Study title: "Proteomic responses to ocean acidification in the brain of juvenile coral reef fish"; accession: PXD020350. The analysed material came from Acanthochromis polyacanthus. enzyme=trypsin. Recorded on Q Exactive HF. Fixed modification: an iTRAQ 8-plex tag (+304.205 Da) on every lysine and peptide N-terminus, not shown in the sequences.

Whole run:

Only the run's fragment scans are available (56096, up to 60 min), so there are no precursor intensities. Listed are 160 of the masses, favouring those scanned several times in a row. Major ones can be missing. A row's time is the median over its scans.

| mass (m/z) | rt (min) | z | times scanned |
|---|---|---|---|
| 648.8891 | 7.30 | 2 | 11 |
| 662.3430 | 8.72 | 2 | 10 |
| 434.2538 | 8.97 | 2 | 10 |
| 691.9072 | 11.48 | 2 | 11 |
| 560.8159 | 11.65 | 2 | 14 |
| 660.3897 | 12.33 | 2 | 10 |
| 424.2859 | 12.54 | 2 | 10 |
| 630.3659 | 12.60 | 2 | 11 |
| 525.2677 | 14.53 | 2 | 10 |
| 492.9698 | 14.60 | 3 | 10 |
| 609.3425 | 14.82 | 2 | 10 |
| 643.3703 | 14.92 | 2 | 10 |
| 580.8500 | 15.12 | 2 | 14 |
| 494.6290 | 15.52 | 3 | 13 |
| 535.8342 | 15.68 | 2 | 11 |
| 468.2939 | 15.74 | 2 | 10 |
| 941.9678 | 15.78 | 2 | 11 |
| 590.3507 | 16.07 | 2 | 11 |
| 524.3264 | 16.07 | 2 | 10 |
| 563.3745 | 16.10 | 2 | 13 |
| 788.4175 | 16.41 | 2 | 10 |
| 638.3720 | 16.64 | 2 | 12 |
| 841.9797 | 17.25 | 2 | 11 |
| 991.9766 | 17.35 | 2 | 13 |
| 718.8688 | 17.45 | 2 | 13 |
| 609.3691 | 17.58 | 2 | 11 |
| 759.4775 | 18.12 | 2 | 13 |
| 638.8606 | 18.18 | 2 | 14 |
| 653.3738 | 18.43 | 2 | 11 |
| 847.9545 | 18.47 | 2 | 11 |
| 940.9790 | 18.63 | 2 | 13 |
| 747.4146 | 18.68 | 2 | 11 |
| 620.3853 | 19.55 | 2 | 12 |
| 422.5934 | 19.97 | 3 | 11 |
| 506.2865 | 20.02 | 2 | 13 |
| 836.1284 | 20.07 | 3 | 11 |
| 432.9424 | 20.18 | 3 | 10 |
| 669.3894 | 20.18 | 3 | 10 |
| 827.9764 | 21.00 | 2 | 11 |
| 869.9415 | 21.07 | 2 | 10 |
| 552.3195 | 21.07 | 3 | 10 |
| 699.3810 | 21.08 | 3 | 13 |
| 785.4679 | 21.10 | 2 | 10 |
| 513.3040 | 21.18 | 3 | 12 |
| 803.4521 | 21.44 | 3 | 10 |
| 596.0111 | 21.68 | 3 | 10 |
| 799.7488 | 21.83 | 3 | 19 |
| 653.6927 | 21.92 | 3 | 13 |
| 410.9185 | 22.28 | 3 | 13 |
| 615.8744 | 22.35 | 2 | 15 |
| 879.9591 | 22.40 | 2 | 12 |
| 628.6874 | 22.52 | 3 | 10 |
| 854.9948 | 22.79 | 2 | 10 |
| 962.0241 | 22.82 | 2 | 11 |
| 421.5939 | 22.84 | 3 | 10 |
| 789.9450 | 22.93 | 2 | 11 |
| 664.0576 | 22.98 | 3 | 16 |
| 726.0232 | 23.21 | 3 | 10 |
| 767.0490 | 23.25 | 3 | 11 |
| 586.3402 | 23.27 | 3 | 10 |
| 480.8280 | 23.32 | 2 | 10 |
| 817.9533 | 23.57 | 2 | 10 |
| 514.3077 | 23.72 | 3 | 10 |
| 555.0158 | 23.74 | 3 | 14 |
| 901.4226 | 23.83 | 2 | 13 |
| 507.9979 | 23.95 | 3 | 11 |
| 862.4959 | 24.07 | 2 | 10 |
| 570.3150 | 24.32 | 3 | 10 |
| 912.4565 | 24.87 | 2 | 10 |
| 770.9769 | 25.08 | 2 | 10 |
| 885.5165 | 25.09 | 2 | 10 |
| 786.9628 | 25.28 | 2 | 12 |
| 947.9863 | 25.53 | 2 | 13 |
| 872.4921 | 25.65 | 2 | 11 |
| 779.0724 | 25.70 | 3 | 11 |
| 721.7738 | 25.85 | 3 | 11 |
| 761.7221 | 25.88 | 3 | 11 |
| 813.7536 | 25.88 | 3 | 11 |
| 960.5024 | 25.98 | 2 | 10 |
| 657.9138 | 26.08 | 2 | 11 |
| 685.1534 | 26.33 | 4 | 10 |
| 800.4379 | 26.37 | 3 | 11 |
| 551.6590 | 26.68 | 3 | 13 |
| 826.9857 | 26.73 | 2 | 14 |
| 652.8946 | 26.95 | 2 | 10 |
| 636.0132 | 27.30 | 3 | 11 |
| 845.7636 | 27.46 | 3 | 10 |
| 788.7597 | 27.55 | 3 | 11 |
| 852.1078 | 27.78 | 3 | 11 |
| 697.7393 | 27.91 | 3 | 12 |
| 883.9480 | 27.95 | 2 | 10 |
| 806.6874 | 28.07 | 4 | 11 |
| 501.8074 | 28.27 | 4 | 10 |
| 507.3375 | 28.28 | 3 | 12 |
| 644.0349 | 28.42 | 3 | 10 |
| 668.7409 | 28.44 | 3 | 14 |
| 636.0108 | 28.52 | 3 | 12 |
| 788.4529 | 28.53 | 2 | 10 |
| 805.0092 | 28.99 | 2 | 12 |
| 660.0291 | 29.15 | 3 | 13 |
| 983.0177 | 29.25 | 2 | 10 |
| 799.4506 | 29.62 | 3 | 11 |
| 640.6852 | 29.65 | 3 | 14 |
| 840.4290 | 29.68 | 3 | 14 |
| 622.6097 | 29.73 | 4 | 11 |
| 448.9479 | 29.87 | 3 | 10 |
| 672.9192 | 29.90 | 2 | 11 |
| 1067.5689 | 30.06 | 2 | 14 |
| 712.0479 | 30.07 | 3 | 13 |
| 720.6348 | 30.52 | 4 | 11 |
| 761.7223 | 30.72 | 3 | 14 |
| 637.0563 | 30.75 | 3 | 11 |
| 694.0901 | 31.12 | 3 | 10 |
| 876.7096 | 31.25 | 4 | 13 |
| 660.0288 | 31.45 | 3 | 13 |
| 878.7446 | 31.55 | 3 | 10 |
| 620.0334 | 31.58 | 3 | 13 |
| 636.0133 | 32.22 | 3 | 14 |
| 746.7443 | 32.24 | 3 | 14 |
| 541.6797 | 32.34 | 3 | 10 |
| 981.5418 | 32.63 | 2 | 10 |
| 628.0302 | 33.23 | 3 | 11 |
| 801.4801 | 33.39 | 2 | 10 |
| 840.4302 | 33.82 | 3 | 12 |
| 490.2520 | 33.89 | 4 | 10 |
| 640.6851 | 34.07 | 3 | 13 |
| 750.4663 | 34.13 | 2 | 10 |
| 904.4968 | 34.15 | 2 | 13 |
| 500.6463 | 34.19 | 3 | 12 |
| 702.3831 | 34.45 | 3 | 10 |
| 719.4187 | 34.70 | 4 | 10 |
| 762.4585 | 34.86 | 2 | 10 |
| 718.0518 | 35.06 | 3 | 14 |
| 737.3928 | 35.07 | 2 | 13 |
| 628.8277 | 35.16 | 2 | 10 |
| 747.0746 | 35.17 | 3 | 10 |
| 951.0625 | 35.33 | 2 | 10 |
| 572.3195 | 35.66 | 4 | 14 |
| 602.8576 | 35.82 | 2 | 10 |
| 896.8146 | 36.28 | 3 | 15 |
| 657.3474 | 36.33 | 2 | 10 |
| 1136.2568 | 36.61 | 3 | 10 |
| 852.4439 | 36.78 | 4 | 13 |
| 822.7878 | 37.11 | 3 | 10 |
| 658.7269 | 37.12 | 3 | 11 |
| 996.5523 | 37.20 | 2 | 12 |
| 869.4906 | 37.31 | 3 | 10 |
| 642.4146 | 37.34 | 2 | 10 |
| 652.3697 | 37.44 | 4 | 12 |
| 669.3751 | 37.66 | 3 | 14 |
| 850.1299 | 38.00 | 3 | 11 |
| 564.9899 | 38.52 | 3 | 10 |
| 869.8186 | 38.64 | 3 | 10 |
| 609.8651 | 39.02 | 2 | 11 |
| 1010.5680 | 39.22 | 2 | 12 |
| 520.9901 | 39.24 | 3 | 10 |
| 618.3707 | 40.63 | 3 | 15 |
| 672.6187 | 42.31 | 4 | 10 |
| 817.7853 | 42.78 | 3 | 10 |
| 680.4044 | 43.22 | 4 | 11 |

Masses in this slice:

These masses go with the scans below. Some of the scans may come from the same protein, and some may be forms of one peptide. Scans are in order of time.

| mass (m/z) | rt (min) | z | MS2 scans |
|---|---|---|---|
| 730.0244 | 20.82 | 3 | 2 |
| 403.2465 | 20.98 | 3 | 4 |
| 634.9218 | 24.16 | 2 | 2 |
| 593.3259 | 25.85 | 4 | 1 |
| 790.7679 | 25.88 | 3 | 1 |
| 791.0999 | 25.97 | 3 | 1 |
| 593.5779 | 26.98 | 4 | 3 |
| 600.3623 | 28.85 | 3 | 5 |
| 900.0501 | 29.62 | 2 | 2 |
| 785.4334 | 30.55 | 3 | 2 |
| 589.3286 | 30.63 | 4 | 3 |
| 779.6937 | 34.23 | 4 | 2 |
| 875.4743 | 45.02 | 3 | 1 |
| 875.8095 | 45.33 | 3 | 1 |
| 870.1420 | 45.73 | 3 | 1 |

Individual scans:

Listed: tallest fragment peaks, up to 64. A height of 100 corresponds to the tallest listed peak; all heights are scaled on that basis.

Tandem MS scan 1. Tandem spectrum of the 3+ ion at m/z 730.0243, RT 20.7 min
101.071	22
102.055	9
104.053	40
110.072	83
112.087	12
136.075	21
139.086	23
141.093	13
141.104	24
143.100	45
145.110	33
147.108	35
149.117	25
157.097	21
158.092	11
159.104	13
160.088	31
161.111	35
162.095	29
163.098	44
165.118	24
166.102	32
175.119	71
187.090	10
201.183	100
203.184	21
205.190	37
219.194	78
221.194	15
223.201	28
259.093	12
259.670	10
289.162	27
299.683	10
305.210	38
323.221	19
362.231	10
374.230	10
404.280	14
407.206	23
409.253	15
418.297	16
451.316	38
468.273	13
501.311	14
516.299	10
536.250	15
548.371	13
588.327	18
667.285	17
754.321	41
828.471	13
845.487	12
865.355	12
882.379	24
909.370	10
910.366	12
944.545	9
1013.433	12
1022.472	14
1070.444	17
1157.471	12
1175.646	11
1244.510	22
Possible peptides: {"GRPMVVSSGMQSMETMR": "firm, 99%"}
Source protein: N-acetylneuraminate-9-phosphate synthase (A0A3Q1FQH6)
What each peak is: 175.119 y1 | 754.321 y6 | 104.053 imm M | 305.210 tag ion | 882.379 y7 | 407.206 y3 | 101.071 imm Q | 1244.510 y11 | 588.327 b9++ | 1070.444 y9 | 667.285 y5 | 536.250 y4 | 501.311 b2-NH3 | 828.471 b5-NH3 | 865.355 y7-NH3 | 1157.471 y10 | 845.487 b5 | 1013.433 y8 | 112.087 imm R-NH3 | 1175.646 b9 | 158.092 y1-NH3 | 362.231 b1 | 299.683 b3-NH3++ | 259.670 b2++ | 516.299 b7++ | 102.055 imm E

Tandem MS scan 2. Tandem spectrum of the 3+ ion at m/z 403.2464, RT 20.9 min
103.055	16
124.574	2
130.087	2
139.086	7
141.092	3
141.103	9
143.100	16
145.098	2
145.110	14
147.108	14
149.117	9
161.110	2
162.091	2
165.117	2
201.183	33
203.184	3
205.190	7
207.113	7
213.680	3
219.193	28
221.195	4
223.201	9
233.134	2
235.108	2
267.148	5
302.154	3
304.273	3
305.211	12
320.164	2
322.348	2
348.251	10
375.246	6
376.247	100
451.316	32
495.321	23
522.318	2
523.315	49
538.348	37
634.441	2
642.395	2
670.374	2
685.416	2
Possible peptides: unassigned

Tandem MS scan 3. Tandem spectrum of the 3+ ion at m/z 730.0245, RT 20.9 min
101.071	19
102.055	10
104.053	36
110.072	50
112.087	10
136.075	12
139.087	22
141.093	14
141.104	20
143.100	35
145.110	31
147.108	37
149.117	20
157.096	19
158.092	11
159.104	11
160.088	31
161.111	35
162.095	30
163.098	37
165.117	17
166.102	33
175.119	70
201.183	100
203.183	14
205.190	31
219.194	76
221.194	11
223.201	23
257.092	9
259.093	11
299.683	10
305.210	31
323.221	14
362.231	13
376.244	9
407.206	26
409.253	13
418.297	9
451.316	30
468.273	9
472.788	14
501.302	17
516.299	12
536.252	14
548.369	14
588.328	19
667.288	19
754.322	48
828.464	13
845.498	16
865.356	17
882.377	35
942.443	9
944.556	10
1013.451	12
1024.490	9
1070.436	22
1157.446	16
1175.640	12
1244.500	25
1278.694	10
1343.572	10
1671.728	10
Same precursor as scan 1 and at about the same time. Recurring here: scan 1's y1, y3, y4, y5, y6, y7, y9 and y11.
Possible peptides: {"GRPMVVSSGMQSMETMR": "firm, 99%"}
Source protein: N-acetylneuraminate-9-phosphate synthase (A0A3Q1FQH6)
What each peak is: 175.119 y1 | 754.322 y6 | 104.053 imm M | 882.377 y7 | 305.210 tag ion | 407.206 y3 | 1244.500 y11 | 1070.436 y9 | 667.288 y5 | 101.071 imm Q | 588.328 b9++ | 501.302 b2-NH3 | 865.356 y7-NH3 | 845.498 b5 | 536.252 y4 | 472.788 b6++ | 828.464 b5-NH3 | 362.231 b1 | 516.299 b7++ | 1175.640 b9 | 158.092 y1-NH3 | 1343.572 y12 | 944.556 b6 | 102.055 imm E | 299.683 b3-NH3++ | 112.087 imm R-NH3

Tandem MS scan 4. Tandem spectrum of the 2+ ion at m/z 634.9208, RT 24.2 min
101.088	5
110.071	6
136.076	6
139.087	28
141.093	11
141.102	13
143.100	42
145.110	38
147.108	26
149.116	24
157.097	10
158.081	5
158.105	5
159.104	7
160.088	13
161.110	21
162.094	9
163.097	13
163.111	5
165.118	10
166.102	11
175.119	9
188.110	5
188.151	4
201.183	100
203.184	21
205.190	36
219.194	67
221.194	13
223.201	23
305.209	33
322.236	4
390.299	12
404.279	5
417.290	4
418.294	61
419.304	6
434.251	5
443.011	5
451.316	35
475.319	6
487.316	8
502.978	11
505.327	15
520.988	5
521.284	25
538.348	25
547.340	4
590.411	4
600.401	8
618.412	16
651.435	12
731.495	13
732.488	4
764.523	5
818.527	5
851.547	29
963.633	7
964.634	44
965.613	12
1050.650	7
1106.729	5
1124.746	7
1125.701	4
Possible peptides: no peptide assigned

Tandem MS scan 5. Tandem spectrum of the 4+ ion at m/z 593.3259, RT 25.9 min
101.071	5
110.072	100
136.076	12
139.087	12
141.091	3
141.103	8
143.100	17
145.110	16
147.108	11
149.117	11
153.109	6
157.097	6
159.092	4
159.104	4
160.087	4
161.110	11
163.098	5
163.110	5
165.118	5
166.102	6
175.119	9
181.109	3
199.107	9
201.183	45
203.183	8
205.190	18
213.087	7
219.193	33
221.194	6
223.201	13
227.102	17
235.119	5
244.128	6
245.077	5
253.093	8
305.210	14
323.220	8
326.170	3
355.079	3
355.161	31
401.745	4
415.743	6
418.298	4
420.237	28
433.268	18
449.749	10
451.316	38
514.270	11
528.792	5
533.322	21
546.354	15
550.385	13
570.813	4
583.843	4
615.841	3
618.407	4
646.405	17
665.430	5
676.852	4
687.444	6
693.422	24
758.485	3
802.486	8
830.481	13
Possible peptides: {"DLLHDELPDLM(+15.99)AHVK": "firm, 99%"}
Source protein: S100 calcium binding protein, beta (neural) (A0A3Q1GP50)
What each peak is: 110.072 imm H | 451.316 y1 | 420.237 b1 | 533.322 b2 | 646.405 b3 | 305.210 tag ion | 550.385 y2 | 514.270 b6++ | 449.749 b5++ | 687.444 y3 | 618.407 a3 | 583.843 y8-CH4SO++ | 570.813 b7++ | 676.852 b9++ | 326.170 internal LPD | 758.485 y4 | 615.841 y8++

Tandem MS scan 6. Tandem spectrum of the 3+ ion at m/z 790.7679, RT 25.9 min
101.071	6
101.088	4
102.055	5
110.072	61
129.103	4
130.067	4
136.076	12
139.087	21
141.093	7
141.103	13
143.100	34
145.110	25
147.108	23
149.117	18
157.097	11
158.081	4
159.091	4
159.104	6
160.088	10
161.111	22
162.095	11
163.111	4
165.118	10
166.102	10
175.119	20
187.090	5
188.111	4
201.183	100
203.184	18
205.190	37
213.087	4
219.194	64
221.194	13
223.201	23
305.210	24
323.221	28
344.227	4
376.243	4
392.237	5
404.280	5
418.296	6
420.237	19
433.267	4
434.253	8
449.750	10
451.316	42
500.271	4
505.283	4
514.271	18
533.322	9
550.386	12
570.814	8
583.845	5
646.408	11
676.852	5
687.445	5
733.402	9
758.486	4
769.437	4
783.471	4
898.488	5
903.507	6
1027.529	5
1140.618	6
The same neutral mass as scan 5, at another charge and at about the same time. Shared peaks include scan 5's b5++, b6++, b7++, b9++, y1, y2, y3 and y4.
Possible peptides: {"DLLHDELPDLM(+15.99)AHVK": "firm, 99%"}
Source protein: S100 calcium binding protein, beta (neural) (A0A3Q1GP50)
What each peak is: 110.072 imm H | 451.316 y1 | 305.210 tag ion | 420.237 b1 | 514.271 b6++ | 550.386 y2 | 646.408 b3 | 449.750 b5++ | 533.322 b2 | 733.402 b10++ | 570.814 b7++ | 1140.618 b7 | 687.445 y3 | 392.237 b4++ | 898.488 b5 | 1027.529 b6 | 676.852 b9++ | 102.055 imm E | 758.486 y4 | 344.227 y3++ | 769.437 prec-CH4SO+++ | 783.471 b4

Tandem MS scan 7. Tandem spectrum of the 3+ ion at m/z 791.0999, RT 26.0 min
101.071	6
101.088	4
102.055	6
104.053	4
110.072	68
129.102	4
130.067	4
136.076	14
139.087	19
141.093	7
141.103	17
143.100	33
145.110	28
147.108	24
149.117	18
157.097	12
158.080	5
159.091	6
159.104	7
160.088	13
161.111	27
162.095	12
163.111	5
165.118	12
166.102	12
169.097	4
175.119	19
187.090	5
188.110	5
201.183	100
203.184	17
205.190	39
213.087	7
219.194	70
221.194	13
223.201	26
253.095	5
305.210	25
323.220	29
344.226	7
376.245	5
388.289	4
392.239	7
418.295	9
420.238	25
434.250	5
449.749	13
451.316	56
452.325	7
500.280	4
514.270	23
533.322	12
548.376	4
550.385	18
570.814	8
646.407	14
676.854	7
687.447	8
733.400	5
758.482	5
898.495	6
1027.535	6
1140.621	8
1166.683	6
Possible peptides: {"DLLHDELPDLM(+15.99)AHVK picked at isotope +1": "firm, 99%"}
Source protein: S100 calcium binding protein, beta (neural) (A0A3Q1GP50)
What each peak is: 110.072 imm H | 451.316 y1 | 305.210 tag ion | 420.238 b1 | 514.270 b6++ | 550.385 y2 | 646.407 b3 | 449.749 b5++ | 533.322 b2 | 687.447 y3 | 1140.621 b7 | 570.814 b7++ | 344.226 y3++ | 392.239 b4++ | 676.854 b9++ | 1027.535 b6 | 898.495 b5 | 1166.683 y8-CH4SO | 102.055 imm E | 758.482 y4 | 733.400 b10++ | 104.053 imm M

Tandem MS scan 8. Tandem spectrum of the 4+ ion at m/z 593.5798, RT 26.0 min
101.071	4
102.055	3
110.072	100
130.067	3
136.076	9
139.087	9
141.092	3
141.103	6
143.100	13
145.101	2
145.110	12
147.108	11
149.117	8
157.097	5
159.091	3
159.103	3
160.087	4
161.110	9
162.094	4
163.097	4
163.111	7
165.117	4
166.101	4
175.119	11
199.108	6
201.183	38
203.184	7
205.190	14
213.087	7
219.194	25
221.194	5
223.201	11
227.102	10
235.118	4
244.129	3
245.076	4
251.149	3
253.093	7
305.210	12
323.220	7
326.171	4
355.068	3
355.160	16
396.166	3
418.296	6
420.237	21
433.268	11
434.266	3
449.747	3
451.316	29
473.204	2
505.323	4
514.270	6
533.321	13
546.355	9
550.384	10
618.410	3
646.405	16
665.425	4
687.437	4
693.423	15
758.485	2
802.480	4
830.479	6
Possible peptides: {"DLLHDELPDLM(+15.99)AHVK picked at isotope +1": "firm, 99%"}
Source protein: S100 calcium binding protein, beta (neural) (A0A3Q1GP50)
What each peak is: 110.072 imm H | 451.316 y1 | 420.237 b1 | 646.405 b3 | 533.321 b2 | 305.210 tag ion | 550.384 y2 | 514.270 b6++ | 687.437 y3 | 326.171 internal LPD | 505.323 a2 | 618.410 a3 | 449.747 b5++ | 102.055 imm E | 758.485 y4 | 473.204 internal PDLM(+15.99)

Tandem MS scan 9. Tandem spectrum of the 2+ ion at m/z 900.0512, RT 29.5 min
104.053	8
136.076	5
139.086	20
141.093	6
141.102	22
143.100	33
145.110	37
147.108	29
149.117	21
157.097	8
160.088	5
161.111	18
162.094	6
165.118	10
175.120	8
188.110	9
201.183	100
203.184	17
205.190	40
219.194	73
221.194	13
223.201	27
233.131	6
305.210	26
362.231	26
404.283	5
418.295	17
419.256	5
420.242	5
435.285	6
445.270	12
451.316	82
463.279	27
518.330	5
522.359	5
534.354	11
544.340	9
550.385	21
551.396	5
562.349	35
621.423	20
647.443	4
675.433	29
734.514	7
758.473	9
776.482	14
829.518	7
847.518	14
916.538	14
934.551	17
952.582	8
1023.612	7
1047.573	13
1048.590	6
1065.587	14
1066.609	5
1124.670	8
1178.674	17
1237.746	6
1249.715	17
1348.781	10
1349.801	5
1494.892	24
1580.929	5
Possible peptides: {"GTVLTASMLAVK": "firm, 99%"}
Source protein: N-acetylneuraminate-9-phosphate synthase (A0A3Q1FQH6)
What each peak is: 451.316 y1 | 562.349 b3 | 675.433 b4 | 463.279 b2 | 305.210 tag ion | 362.231 b1 | 550.385 y2 | 621.423 y3 | 1249.715 b10 | 934.551 b7 | 1178.674 b9 | 847.518 b6 | 776.482 b5 | 916.538 b7-H2O | 1065.587 b8 | 1047.573 b8-H2O | 445.270 b2-H2O | 534.354 a3 | 1348.781 b11 | 758.473 b5-H2O | 544.340 b3-H2O | 104.053 imm M | 1124.670 y8 | 952.582 y6 | 734.514 y4 | 1023.612 y7 | 435.285 a2 | 1237.746 y9

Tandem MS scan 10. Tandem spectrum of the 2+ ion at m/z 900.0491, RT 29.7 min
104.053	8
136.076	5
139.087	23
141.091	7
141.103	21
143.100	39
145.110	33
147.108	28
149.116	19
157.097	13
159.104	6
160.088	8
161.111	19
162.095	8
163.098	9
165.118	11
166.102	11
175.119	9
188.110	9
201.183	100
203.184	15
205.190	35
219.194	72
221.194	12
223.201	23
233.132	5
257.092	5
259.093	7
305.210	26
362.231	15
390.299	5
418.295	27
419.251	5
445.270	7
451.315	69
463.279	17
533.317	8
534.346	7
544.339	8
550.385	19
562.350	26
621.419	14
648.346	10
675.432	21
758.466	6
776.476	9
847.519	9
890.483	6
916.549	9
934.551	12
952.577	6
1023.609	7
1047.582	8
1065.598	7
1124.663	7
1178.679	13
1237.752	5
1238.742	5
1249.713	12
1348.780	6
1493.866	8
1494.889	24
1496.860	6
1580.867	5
The same precursor as scan 9 and at about the same time. The peaks in common include that scan's b11, y1, y2, y3, y6, y7, y8 and y9.
Possible peptides: {"GTVLTASMLAVK": "firm, 99%"}
Source protein: N-acetylneuraminate-9-phosphate synthase (A0A3Q1FQH6)
What each peak is: 451.315 y1 | 305.210 tag ion | 562.350 b3 | 675.432 b4 | 550.385 y2 | 463.279 b2 | 362.231 b1 | 621.419 y3 | 1178.679 b9 | 934.551 b7 | 1249.713 b10 | 776.476 b5 | 847.519 b6 | 916.549 b7-H2O | 104.053 imm M | 1047.582 b8-H2O | 544.339 b3-H2O | 1065.598 b8 | 534.346 a3 | 445.270 b2-H2O | 1023.609 y7 | 1124.663 y8 | 952.577 y6 | 1348.780 b11 | 758.466 b5-H2O | 1237.752 y9

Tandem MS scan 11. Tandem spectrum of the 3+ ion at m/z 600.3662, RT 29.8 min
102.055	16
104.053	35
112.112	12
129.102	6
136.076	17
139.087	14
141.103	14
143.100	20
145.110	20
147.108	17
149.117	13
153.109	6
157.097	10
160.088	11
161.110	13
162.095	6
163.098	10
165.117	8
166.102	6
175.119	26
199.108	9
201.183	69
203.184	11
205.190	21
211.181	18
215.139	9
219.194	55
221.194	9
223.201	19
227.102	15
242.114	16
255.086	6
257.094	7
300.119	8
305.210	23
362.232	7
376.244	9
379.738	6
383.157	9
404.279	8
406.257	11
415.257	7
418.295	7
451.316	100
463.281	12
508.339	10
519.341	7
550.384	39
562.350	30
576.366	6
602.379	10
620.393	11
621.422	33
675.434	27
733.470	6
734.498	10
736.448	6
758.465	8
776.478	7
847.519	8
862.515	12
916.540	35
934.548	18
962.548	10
Same neutral mass as scan 10, in a different charge state and at about the same time. Shared peaks include scan 10's b3, b4, b5, b6, b7, y1, y2 and y3.
Possible peptides: {"GTVLTASMLAVK": "firm, 99%"}
Source protein: N-acetylneuraminate-9-phosphate synthase (A0A3Q1FQH6)
What each peak is: 451.316 y1 | 550.384 y2 | 104.053 imm M | 916.540 b7-H2O | 621.422 y3 | 562.350 b3 | 675.434 b4 | 305.210 tag ion | 934.548 b7 | 463.281 b2 | 734.498 y4 | 847.519 b6 | 758.465 b5-H2O | 415.257 internal TVLT | 362.232 b1 | 776.478 b5

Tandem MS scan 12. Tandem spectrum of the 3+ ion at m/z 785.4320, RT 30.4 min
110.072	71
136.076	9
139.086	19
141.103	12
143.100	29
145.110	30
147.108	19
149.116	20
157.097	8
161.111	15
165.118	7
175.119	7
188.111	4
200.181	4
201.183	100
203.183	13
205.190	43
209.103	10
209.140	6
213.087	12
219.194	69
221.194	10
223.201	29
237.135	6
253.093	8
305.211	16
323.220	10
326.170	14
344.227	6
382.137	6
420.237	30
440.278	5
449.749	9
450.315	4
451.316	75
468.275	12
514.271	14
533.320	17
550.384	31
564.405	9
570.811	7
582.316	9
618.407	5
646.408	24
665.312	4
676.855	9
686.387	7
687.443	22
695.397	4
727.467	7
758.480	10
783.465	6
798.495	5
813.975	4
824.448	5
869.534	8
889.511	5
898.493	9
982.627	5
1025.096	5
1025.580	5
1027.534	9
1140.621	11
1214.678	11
Against scan 5, the neutral mass is about 16.00 Da lighter. Shared peaks include scan 5's b5++, b6++, b7++, b9++, y1, y2, y3 and y4.
Possible peptides: {"DLLHDELPDLMAHVK": "good, 90%"}
Source protein: S100 calcium binding protein, beta (neural) (A0A3Q1GP50)
What each peak is: 451.316 y1 | 110.072 imm H | 550.384 y2 | 420.237 b1 | 646.408 b3 | 687.443 y3 | 533.320 b2 | 305.211 tag ion | 514.271 b6++ | 326.170 internal LPD | 1214.678 y8 | 1140.621 b7 | 758.480 y4 | 449.749 b5++ | 676.855 b9++ | 898.493 b5 | 1027.534 b6 | 570.811 b7++ | 783.465 b4 | 382.137 internal HDE | 344.227 y3++ | 889.511 y5 | 618.407 a3

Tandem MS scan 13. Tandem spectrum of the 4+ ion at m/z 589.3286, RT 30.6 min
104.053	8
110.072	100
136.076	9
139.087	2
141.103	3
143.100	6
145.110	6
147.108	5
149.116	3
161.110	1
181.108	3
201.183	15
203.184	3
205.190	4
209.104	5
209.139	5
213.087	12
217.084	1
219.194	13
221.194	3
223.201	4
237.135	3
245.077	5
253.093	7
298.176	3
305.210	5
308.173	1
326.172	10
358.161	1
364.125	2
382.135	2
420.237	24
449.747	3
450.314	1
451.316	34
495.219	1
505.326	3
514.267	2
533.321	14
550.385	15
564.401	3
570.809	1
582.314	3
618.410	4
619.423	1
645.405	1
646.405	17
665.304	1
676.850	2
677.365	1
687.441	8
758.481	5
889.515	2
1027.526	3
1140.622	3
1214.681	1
Same neutral mass as scan 12, at another charge and at about the same time. Recurring here: that scan's b7++, b9++, y1, y2, y3, y4, y5 and y8.
Possible peptides: {"DLLHDELPDLMAHVK": "firm, 99%"}
Source protein: S100 calcium binding protein, beta (neural) (A0A3Q1GP50)
What each peak is: 110.072 imm H | 451.316 y1 | 420.237 b1 | 646.405 b3 | 550.385 y2 | 533.321 b2 | 213.087 internal PD | 326.172 internal LPD | 687.441 y3 | 104.053 imm M | 253.093 internal HD | 305.210 tag ion | 245.077 internal DE | 209.139 internal HV-CO | 758.481 y4 | 618.410 a3 | 237.135 internal HV | 449.747 b5++ | 1027.526 b6 | 505.326 a2 | 1140.622 b7 | 889.515 y5 | 382.135 internal HDE | 676.850 b9++ | 364.125 internal HDE-H2O | 514.267 b6++ | 570.809 b7++ | 358.161 internal DEL | 495.219 internal LHDE | 665.304 internal PDLMAH | 1214.681 y8

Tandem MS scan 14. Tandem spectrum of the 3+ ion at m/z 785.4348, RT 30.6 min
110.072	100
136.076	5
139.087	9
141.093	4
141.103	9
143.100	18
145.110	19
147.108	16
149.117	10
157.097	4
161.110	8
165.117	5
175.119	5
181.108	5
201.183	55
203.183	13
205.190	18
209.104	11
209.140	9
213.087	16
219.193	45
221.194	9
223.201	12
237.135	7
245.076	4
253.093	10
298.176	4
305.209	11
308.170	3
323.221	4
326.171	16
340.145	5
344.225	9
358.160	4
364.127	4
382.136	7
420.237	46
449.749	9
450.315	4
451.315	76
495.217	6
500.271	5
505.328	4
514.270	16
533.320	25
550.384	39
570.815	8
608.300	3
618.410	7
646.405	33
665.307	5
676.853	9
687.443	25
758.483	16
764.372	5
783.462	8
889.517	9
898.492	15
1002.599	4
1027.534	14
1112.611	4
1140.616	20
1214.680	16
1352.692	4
Same neutral mass as scan 13, in a different charge state and at about the same time. Shared peaks include scan 13's b7++, b9++, y1, y2, y3, y4, y5 and y8.
Possible peptides: {"DLLHDELPDLMAHVK": "firm, 99%"}
Source protein: S100 calcium binding protein, beta (neural) (A0A3Q1GP50)
What each peak is: 110.072 imm H | 451.315 y1 | 420.237 b1 | 550.384 y2 | 646.405 b3 | 533.320 b2 | 687.443 y3 | 1140.616 b7 | 213.087 internal PD | 326.171 internal LPD | 1214.680 y8 | 758.483 y4 | 514.270 b6++ | 898.492 b5 | 1027.534 b6 | 209.104 internal AH | 305.209 tag ion | 253.093 internal HD | 209.140 internal HV-CO | 889.517 y5 | 449.749 b5++ | 676.853 b9++ | 344.225 y3++ | 570.815 b7++ | 783.462 b4 | 618.410 a3 | 382.136 internal HDE | 237.135 internal HV | 495.217 internal LHDE | 181.108 internal AH-CO | 665.307 internal PDLMAH | 340.145 internal MAH | 1002.599 y6 | 1352.692 b9 | 505.328 a2 | 358.160 internal DEL | 245.076 internal DE | 308.170 internal AHV

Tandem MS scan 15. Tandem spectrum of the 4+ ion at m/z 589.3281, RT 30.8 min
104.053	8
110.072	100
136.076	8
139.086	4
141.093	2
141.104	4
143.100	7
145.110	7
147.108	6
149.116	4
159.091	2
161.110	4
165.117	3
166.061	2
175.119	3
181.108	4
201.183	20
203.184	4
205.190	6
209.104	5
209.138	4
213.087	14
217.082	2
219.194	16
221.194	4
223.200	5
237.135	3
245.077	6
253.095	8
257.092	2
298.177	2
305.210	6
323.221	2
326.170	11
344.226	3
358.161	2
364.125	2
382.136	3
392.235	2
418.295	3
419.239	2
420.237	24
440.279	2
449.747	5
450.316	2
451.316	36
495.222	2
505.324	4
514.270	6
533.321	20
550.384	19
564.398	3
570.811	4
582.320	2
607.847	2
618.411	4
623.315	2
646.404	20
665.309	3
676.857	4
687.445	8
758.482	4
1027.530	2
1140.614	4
The same neutral mass as scan 14, at another charge and at about the same time. Shared peaks include that scan's b7, b7++, b9++, y1, y2, y3, y3++ and y4.
Possible peptides: {"DLLHDELPDLMAHVK": "firm, 99%"}
Source protein: S100 calcium binding protein, beta (neural) (A0A3Q1GP50)
What each peak is: 110.072 imm H | 451.316 y1 | 420.237 b1 | 533.321 b2 | 646.404 b3 | 550.384 y2 | 213.087 internal PD | 326.170 internal LPD | 104.053 imm M | 687.445 y3 | 305.210 tag ion | 514.270 b6++ | 245.077 internal DE | 209.104 internal AH | 449.747 b5++ | 209.138 internal HV-CO | 181.108 internal AH-CO | 758.482 y4 | 1140.614 b7 | 505.324 a2 | 618.411 a3 | 676.857 b9++ | 570.811 b7++ | 237.135 internal HV | 382.136 internal HDE | 665.309 internal PDLMAH | 344.226 y3++ | 1027.530 b6 | 392.235 b4++ | 358.161 internal DEL | 607.847 y8++ | 364.125 internal HDE-H2O | 217.082 internal DE-CO

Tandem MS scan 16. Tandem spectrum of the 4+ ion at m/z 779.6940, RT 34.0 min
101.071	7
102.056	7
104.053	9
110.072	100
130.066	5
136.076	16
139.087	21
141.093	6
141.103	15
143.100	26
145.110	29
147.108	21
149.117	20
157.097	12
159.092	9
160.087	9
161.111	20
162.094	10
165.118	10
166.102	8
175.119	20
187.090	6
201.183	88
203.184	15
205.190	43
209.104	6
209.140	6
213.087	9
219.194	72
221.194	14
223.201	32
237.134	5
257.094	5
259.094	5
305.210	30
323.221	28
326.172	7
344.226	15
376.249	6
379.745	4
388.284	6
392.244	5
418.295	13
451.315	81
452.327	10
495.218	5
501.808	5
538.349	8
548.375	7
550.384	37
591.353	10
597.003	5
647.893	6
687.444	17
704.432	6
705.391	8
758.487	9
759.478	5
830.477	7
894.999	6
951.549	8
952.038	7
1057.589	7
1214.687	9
Compared with scan 13, the neutral mass is about 761.46 Da heavier. The peaks in common include that scan's y1, y2, y3, y4 and y8. Shifted by that mass, divided by the ion's charge: that scan's b5++ to 830.477 (b9++ here), b6++ to 894.999 (b10++ here), b7++ to 951.549 (b11++ here), b9++ to 1057.589 (b13++ here).
Possible peptides: {"SELKDLLHDELPDLMAHVK": "firm, 99%"}
Source protein: S100 calcium binding protein, beta (neural) (A0A3Q1GP50)
What each peak is: 110.072 imm H | 451.315 y1 | 550.384 y2 | 305.210 tag ion | 687.444 y3 | 344.226 y3++ | 591.353 b5++ | 1214.687 y8 | 758.487 y4 | 104.053 imm M | 951.549 b11++ | 705.391 b13+++ | 102.056 imm E | 1057.589 b13++ | 830.477 b9++ | 326.172 internal LPD | 894.999 b10++ | 704.432 b7++ | 647.893 b6++ | 495.218 internal LHDE | 597.003 b10+++ | 392.244 b1 | 501.808 y6++ | 379.745 y4++

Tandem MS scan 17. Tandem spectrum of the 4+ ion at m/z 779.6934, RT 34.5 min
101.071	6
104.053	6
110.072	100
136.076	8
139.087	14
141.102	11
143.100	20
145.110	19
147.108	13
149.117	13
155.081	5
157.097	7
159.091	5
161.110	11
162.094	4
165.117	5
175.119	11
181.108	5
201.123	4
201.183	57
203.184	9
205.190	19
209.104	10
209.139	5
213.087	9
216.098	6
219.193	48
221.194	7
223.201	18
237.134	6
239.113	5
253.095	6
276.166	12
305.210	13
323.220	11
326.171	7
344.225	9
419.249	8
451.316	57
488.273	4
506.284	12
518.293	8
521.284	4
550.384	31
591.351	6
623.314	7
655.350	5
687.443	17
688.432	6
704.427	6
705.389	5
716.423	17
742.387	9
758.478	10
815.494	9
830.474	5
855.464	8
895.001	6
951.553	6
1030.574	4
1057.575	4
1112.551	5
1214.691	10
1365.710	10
The same precursor as scan 16. Recurring here: scan 16's b13++, b13+++, y1, y2, y3, y3++, y4 and y8.
Possible peptides: {"SELKDLLHDELPDLMAHVK": "firm, 99%"}
Source protein: S100 calcium binding protein, beta (neural) (A0A3Q1GP50)
What each peak is: 110.072 imm H | 451.316 y1 | 550.384 y2 | 687.443 y3 | 305.210 tag ion | 758.478 y4 | 1214.691 y8 | 344.225 y3++ | 326.171 internal LPD | 591.351 b5++ | 895.001 b10++ | 704.427 b7++ | 104.053 imm M | 830.474 b9++ | 705.389 b13+++ | 521.284 b2 | 1057.575 b13++

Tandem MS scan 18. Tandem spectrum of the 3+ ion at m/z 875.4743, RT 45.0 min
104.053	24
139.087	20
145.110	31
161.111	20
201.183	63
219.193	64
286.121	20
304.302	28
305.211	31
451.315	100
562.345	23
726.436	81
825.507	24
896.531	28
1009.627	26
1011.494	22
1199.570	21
Possible peptides: {"TM(+15.99)TDLETSMATIIAVFQK": "good, 90%"}
Source protein: S100 calcium binding protein, beta (neural) (A0A3Q1GP50)
What each peak is: 451.315 y1 | 726.436 y3 | 305.211 tag ion | 1009.627 y6 | 104.053 imm M | 825.507 y4 | 562.345 y2-NH3 | 1011.494 b6 | 1199.570 b8

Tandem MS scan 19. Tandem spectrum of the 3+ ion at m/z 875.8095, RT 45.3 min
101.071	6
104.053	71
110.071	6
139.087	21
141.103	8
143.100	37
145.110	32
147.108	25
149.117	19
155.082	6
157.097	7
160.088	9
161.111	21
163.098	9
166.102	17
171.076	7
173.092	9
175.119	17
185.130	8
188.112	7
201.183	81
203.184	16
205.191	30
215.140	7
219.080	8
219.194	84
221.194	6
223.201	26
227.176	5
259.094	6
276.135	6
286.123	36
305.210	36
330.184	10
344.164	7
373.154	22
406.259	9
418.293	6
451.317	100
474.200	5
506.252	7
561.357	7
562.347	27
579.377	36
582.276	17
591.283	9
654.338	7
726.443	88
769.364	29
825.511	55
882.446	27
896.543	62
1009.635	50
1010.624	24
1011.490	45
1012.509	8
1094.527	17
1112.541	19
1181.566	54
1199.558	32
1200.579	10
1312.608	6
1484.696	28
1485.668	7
Possible peptides: {"TM(+15.99)TDLETSMATIIAVFQK picked at isotope +1": "firm, 99%"}
Source protein: S100 calcium binding protein, beta (neural) (A0A3Q1GP50)
What each peak is: 451.317 y1 | 726.443 y3 | 104.053 imm M | 896.543 y5 | 825.511 y4 | 1181.566 b8-H2O | 1009.635 y6 | 1011.490 b6 | 305.210 tag ion | 579.377 y2 | 1199.558 b8 | 769.364 b4 | 1484.696 b11-H2O | 882.446 b5 | 562.347 y2-NH3 | 1112.541 b7 | 1094.527 b7-H2O | 173.092 internal AT | 406.259 b1 | 185.130 internal IA | 219.080 internal SM | 215.140 internal TI | 654.338 b3 | 1312.608 b9-H2O | 276.135 internal FQ | 101.071 imm Q | 155.082 internal AT-H2O | 227.176 internal II

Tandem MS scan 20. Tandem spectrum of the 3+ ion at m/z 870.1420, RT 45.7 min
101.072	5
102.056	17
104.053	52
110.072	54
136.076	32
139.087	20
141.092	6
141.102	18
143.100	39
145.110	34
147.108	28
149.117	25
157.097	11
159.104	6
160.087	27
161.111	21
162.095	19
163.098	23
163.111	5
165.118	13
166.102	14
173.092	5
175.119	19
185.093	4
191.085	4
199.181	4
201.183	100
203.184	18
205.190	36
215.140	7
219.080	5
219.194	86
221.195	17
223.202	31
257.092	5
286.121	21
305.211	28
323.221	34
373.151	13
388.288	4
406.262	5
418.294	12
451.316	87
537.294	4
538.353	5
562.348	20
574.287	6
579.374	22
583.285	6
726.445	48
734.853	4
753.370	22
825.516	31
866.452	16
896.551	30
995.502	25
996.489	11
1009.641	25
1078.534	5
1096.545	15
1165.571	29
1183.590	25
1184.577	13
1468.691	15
Relative to scan 18, the neutral mass is about 16.00 Da lighter. Shared peaks include scan 18's y1, y3, y4 and y6. Moved by the same mass: that scan's b6 to 995.502, b8 to 1183.590.
Possible peptides: {"TMTDLETSMATIIAVFQK": "firm, 99%"}
Source protein: S100 calcium binding protein, beta (neural) (A0A3Q1GP50)
What each peak is: 451.316 y1 | 104.053 imm M | 726.445 y3 | 825.516 y4 | 896.551 y5 | 1165.571 b8-H2O | 305.211 tag ion | 1183.590 b8 | 1009.641 y6 | 995.502 b6 | 579.374 y2 | 753.370 b4 | 562.348 y2-NH3 | 102.056 imm E | 866.452 b5 | 1468.691 b11-H2O | 1096.545 b7 | 101.072 imm Q | 406.262 b1 | 1078.534 b7-H2O | 537.294 b2

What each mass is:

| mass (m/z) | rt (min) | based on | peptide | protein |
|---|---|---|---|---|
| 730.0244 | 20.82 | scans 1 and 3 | GRPMVVSSGMQSMETMR | N-acetylneuraminate-9-phosphate synthase (A0A3Q1FQH6) |
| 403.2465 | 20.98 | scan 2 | unknown | - |
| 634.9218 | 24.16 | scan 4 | unknown | - |
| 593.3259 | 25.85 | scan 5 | DLLHDELPDLM(+15.99)AHVK | S100 calcium binding protein, beta (neural) (A0A3Q1GP50) |
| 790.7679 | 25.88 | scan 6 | DLLHDELPDLM(+15.99)AHVK | S100 calcium binding protein, beta (neural) (A0A3Q1GP50) |
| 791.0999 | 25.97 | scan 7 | DLLHDELPDLM(+15.99)AHVK picked at isotope +1 | S100 calcium binding protein, beta (neural) (A0A3Q1GP50) |
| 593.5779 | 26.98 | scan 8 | DLLHDELPDLM(+15.99)AHVK picked at isotope +1 | S100 calcium binding protein, beta (neural) (A0A3Q1GP50) |
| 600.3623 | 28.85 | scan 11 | GTVLTASMLAVK | N-acetylneuraminate-9-phosphate synthase (A0A3Q1FQH6) |
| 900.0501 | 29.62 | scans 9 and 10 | GTVLTASMLAVK | N-acetylneuraminate-9-phosphate synthase (A0A3Q1FQH6) |
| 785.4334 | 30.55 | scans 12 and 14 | DLLHDELPDLMAHVK | S100 calcium binding protein, beta (neural) (A0A3Q1GP50) |
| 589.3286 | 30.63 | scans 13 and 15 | DLLHDELPDLMAHVK | S100 calcium binding protein, beta (neural) (A0A3Q1GP50) |
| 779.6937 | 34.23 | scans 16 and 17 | SELKDLLHDELPDLMAHVK | S100 calcium binding protein, beta (neural) (A0A3Q1GP50) |
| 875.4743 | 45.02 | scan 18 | TM(+15.99)TDLETSMATIIAVFQK | S100 calcium binding protein, beta (neural) (A0A3Q1GP50) |
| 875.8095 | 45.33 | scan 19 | TM(+15.99)TDLETSMATIIAVFQK picked at isotope +1 | S100 calcium binding protein, beta (neural) (A0A3Q1GP50) |
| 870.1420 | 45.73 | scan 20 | TMTDLETSMATIIAVFQK | S100 calcium binding protein, beta (neural) (A0A3Q1GP50) |

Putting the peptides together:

- Scans 1, 3, 9, 10 and 11: 2 peptides of N-acetylneuraminate-9-phosphate synthase (A0A3Q1FQH6). These scans cover residues 150-166 and 304-315 of its 352 residues.
- Scans 5, 6, 7, 8, 12, 13, 14, 15, 16, 17, 18, 19 and 20: 3 peptides of S100 calcium binding protein, beta (neural) (A0A3Q1GP50). These scans cover residues 2-19 and 33-51 of its 96 residues.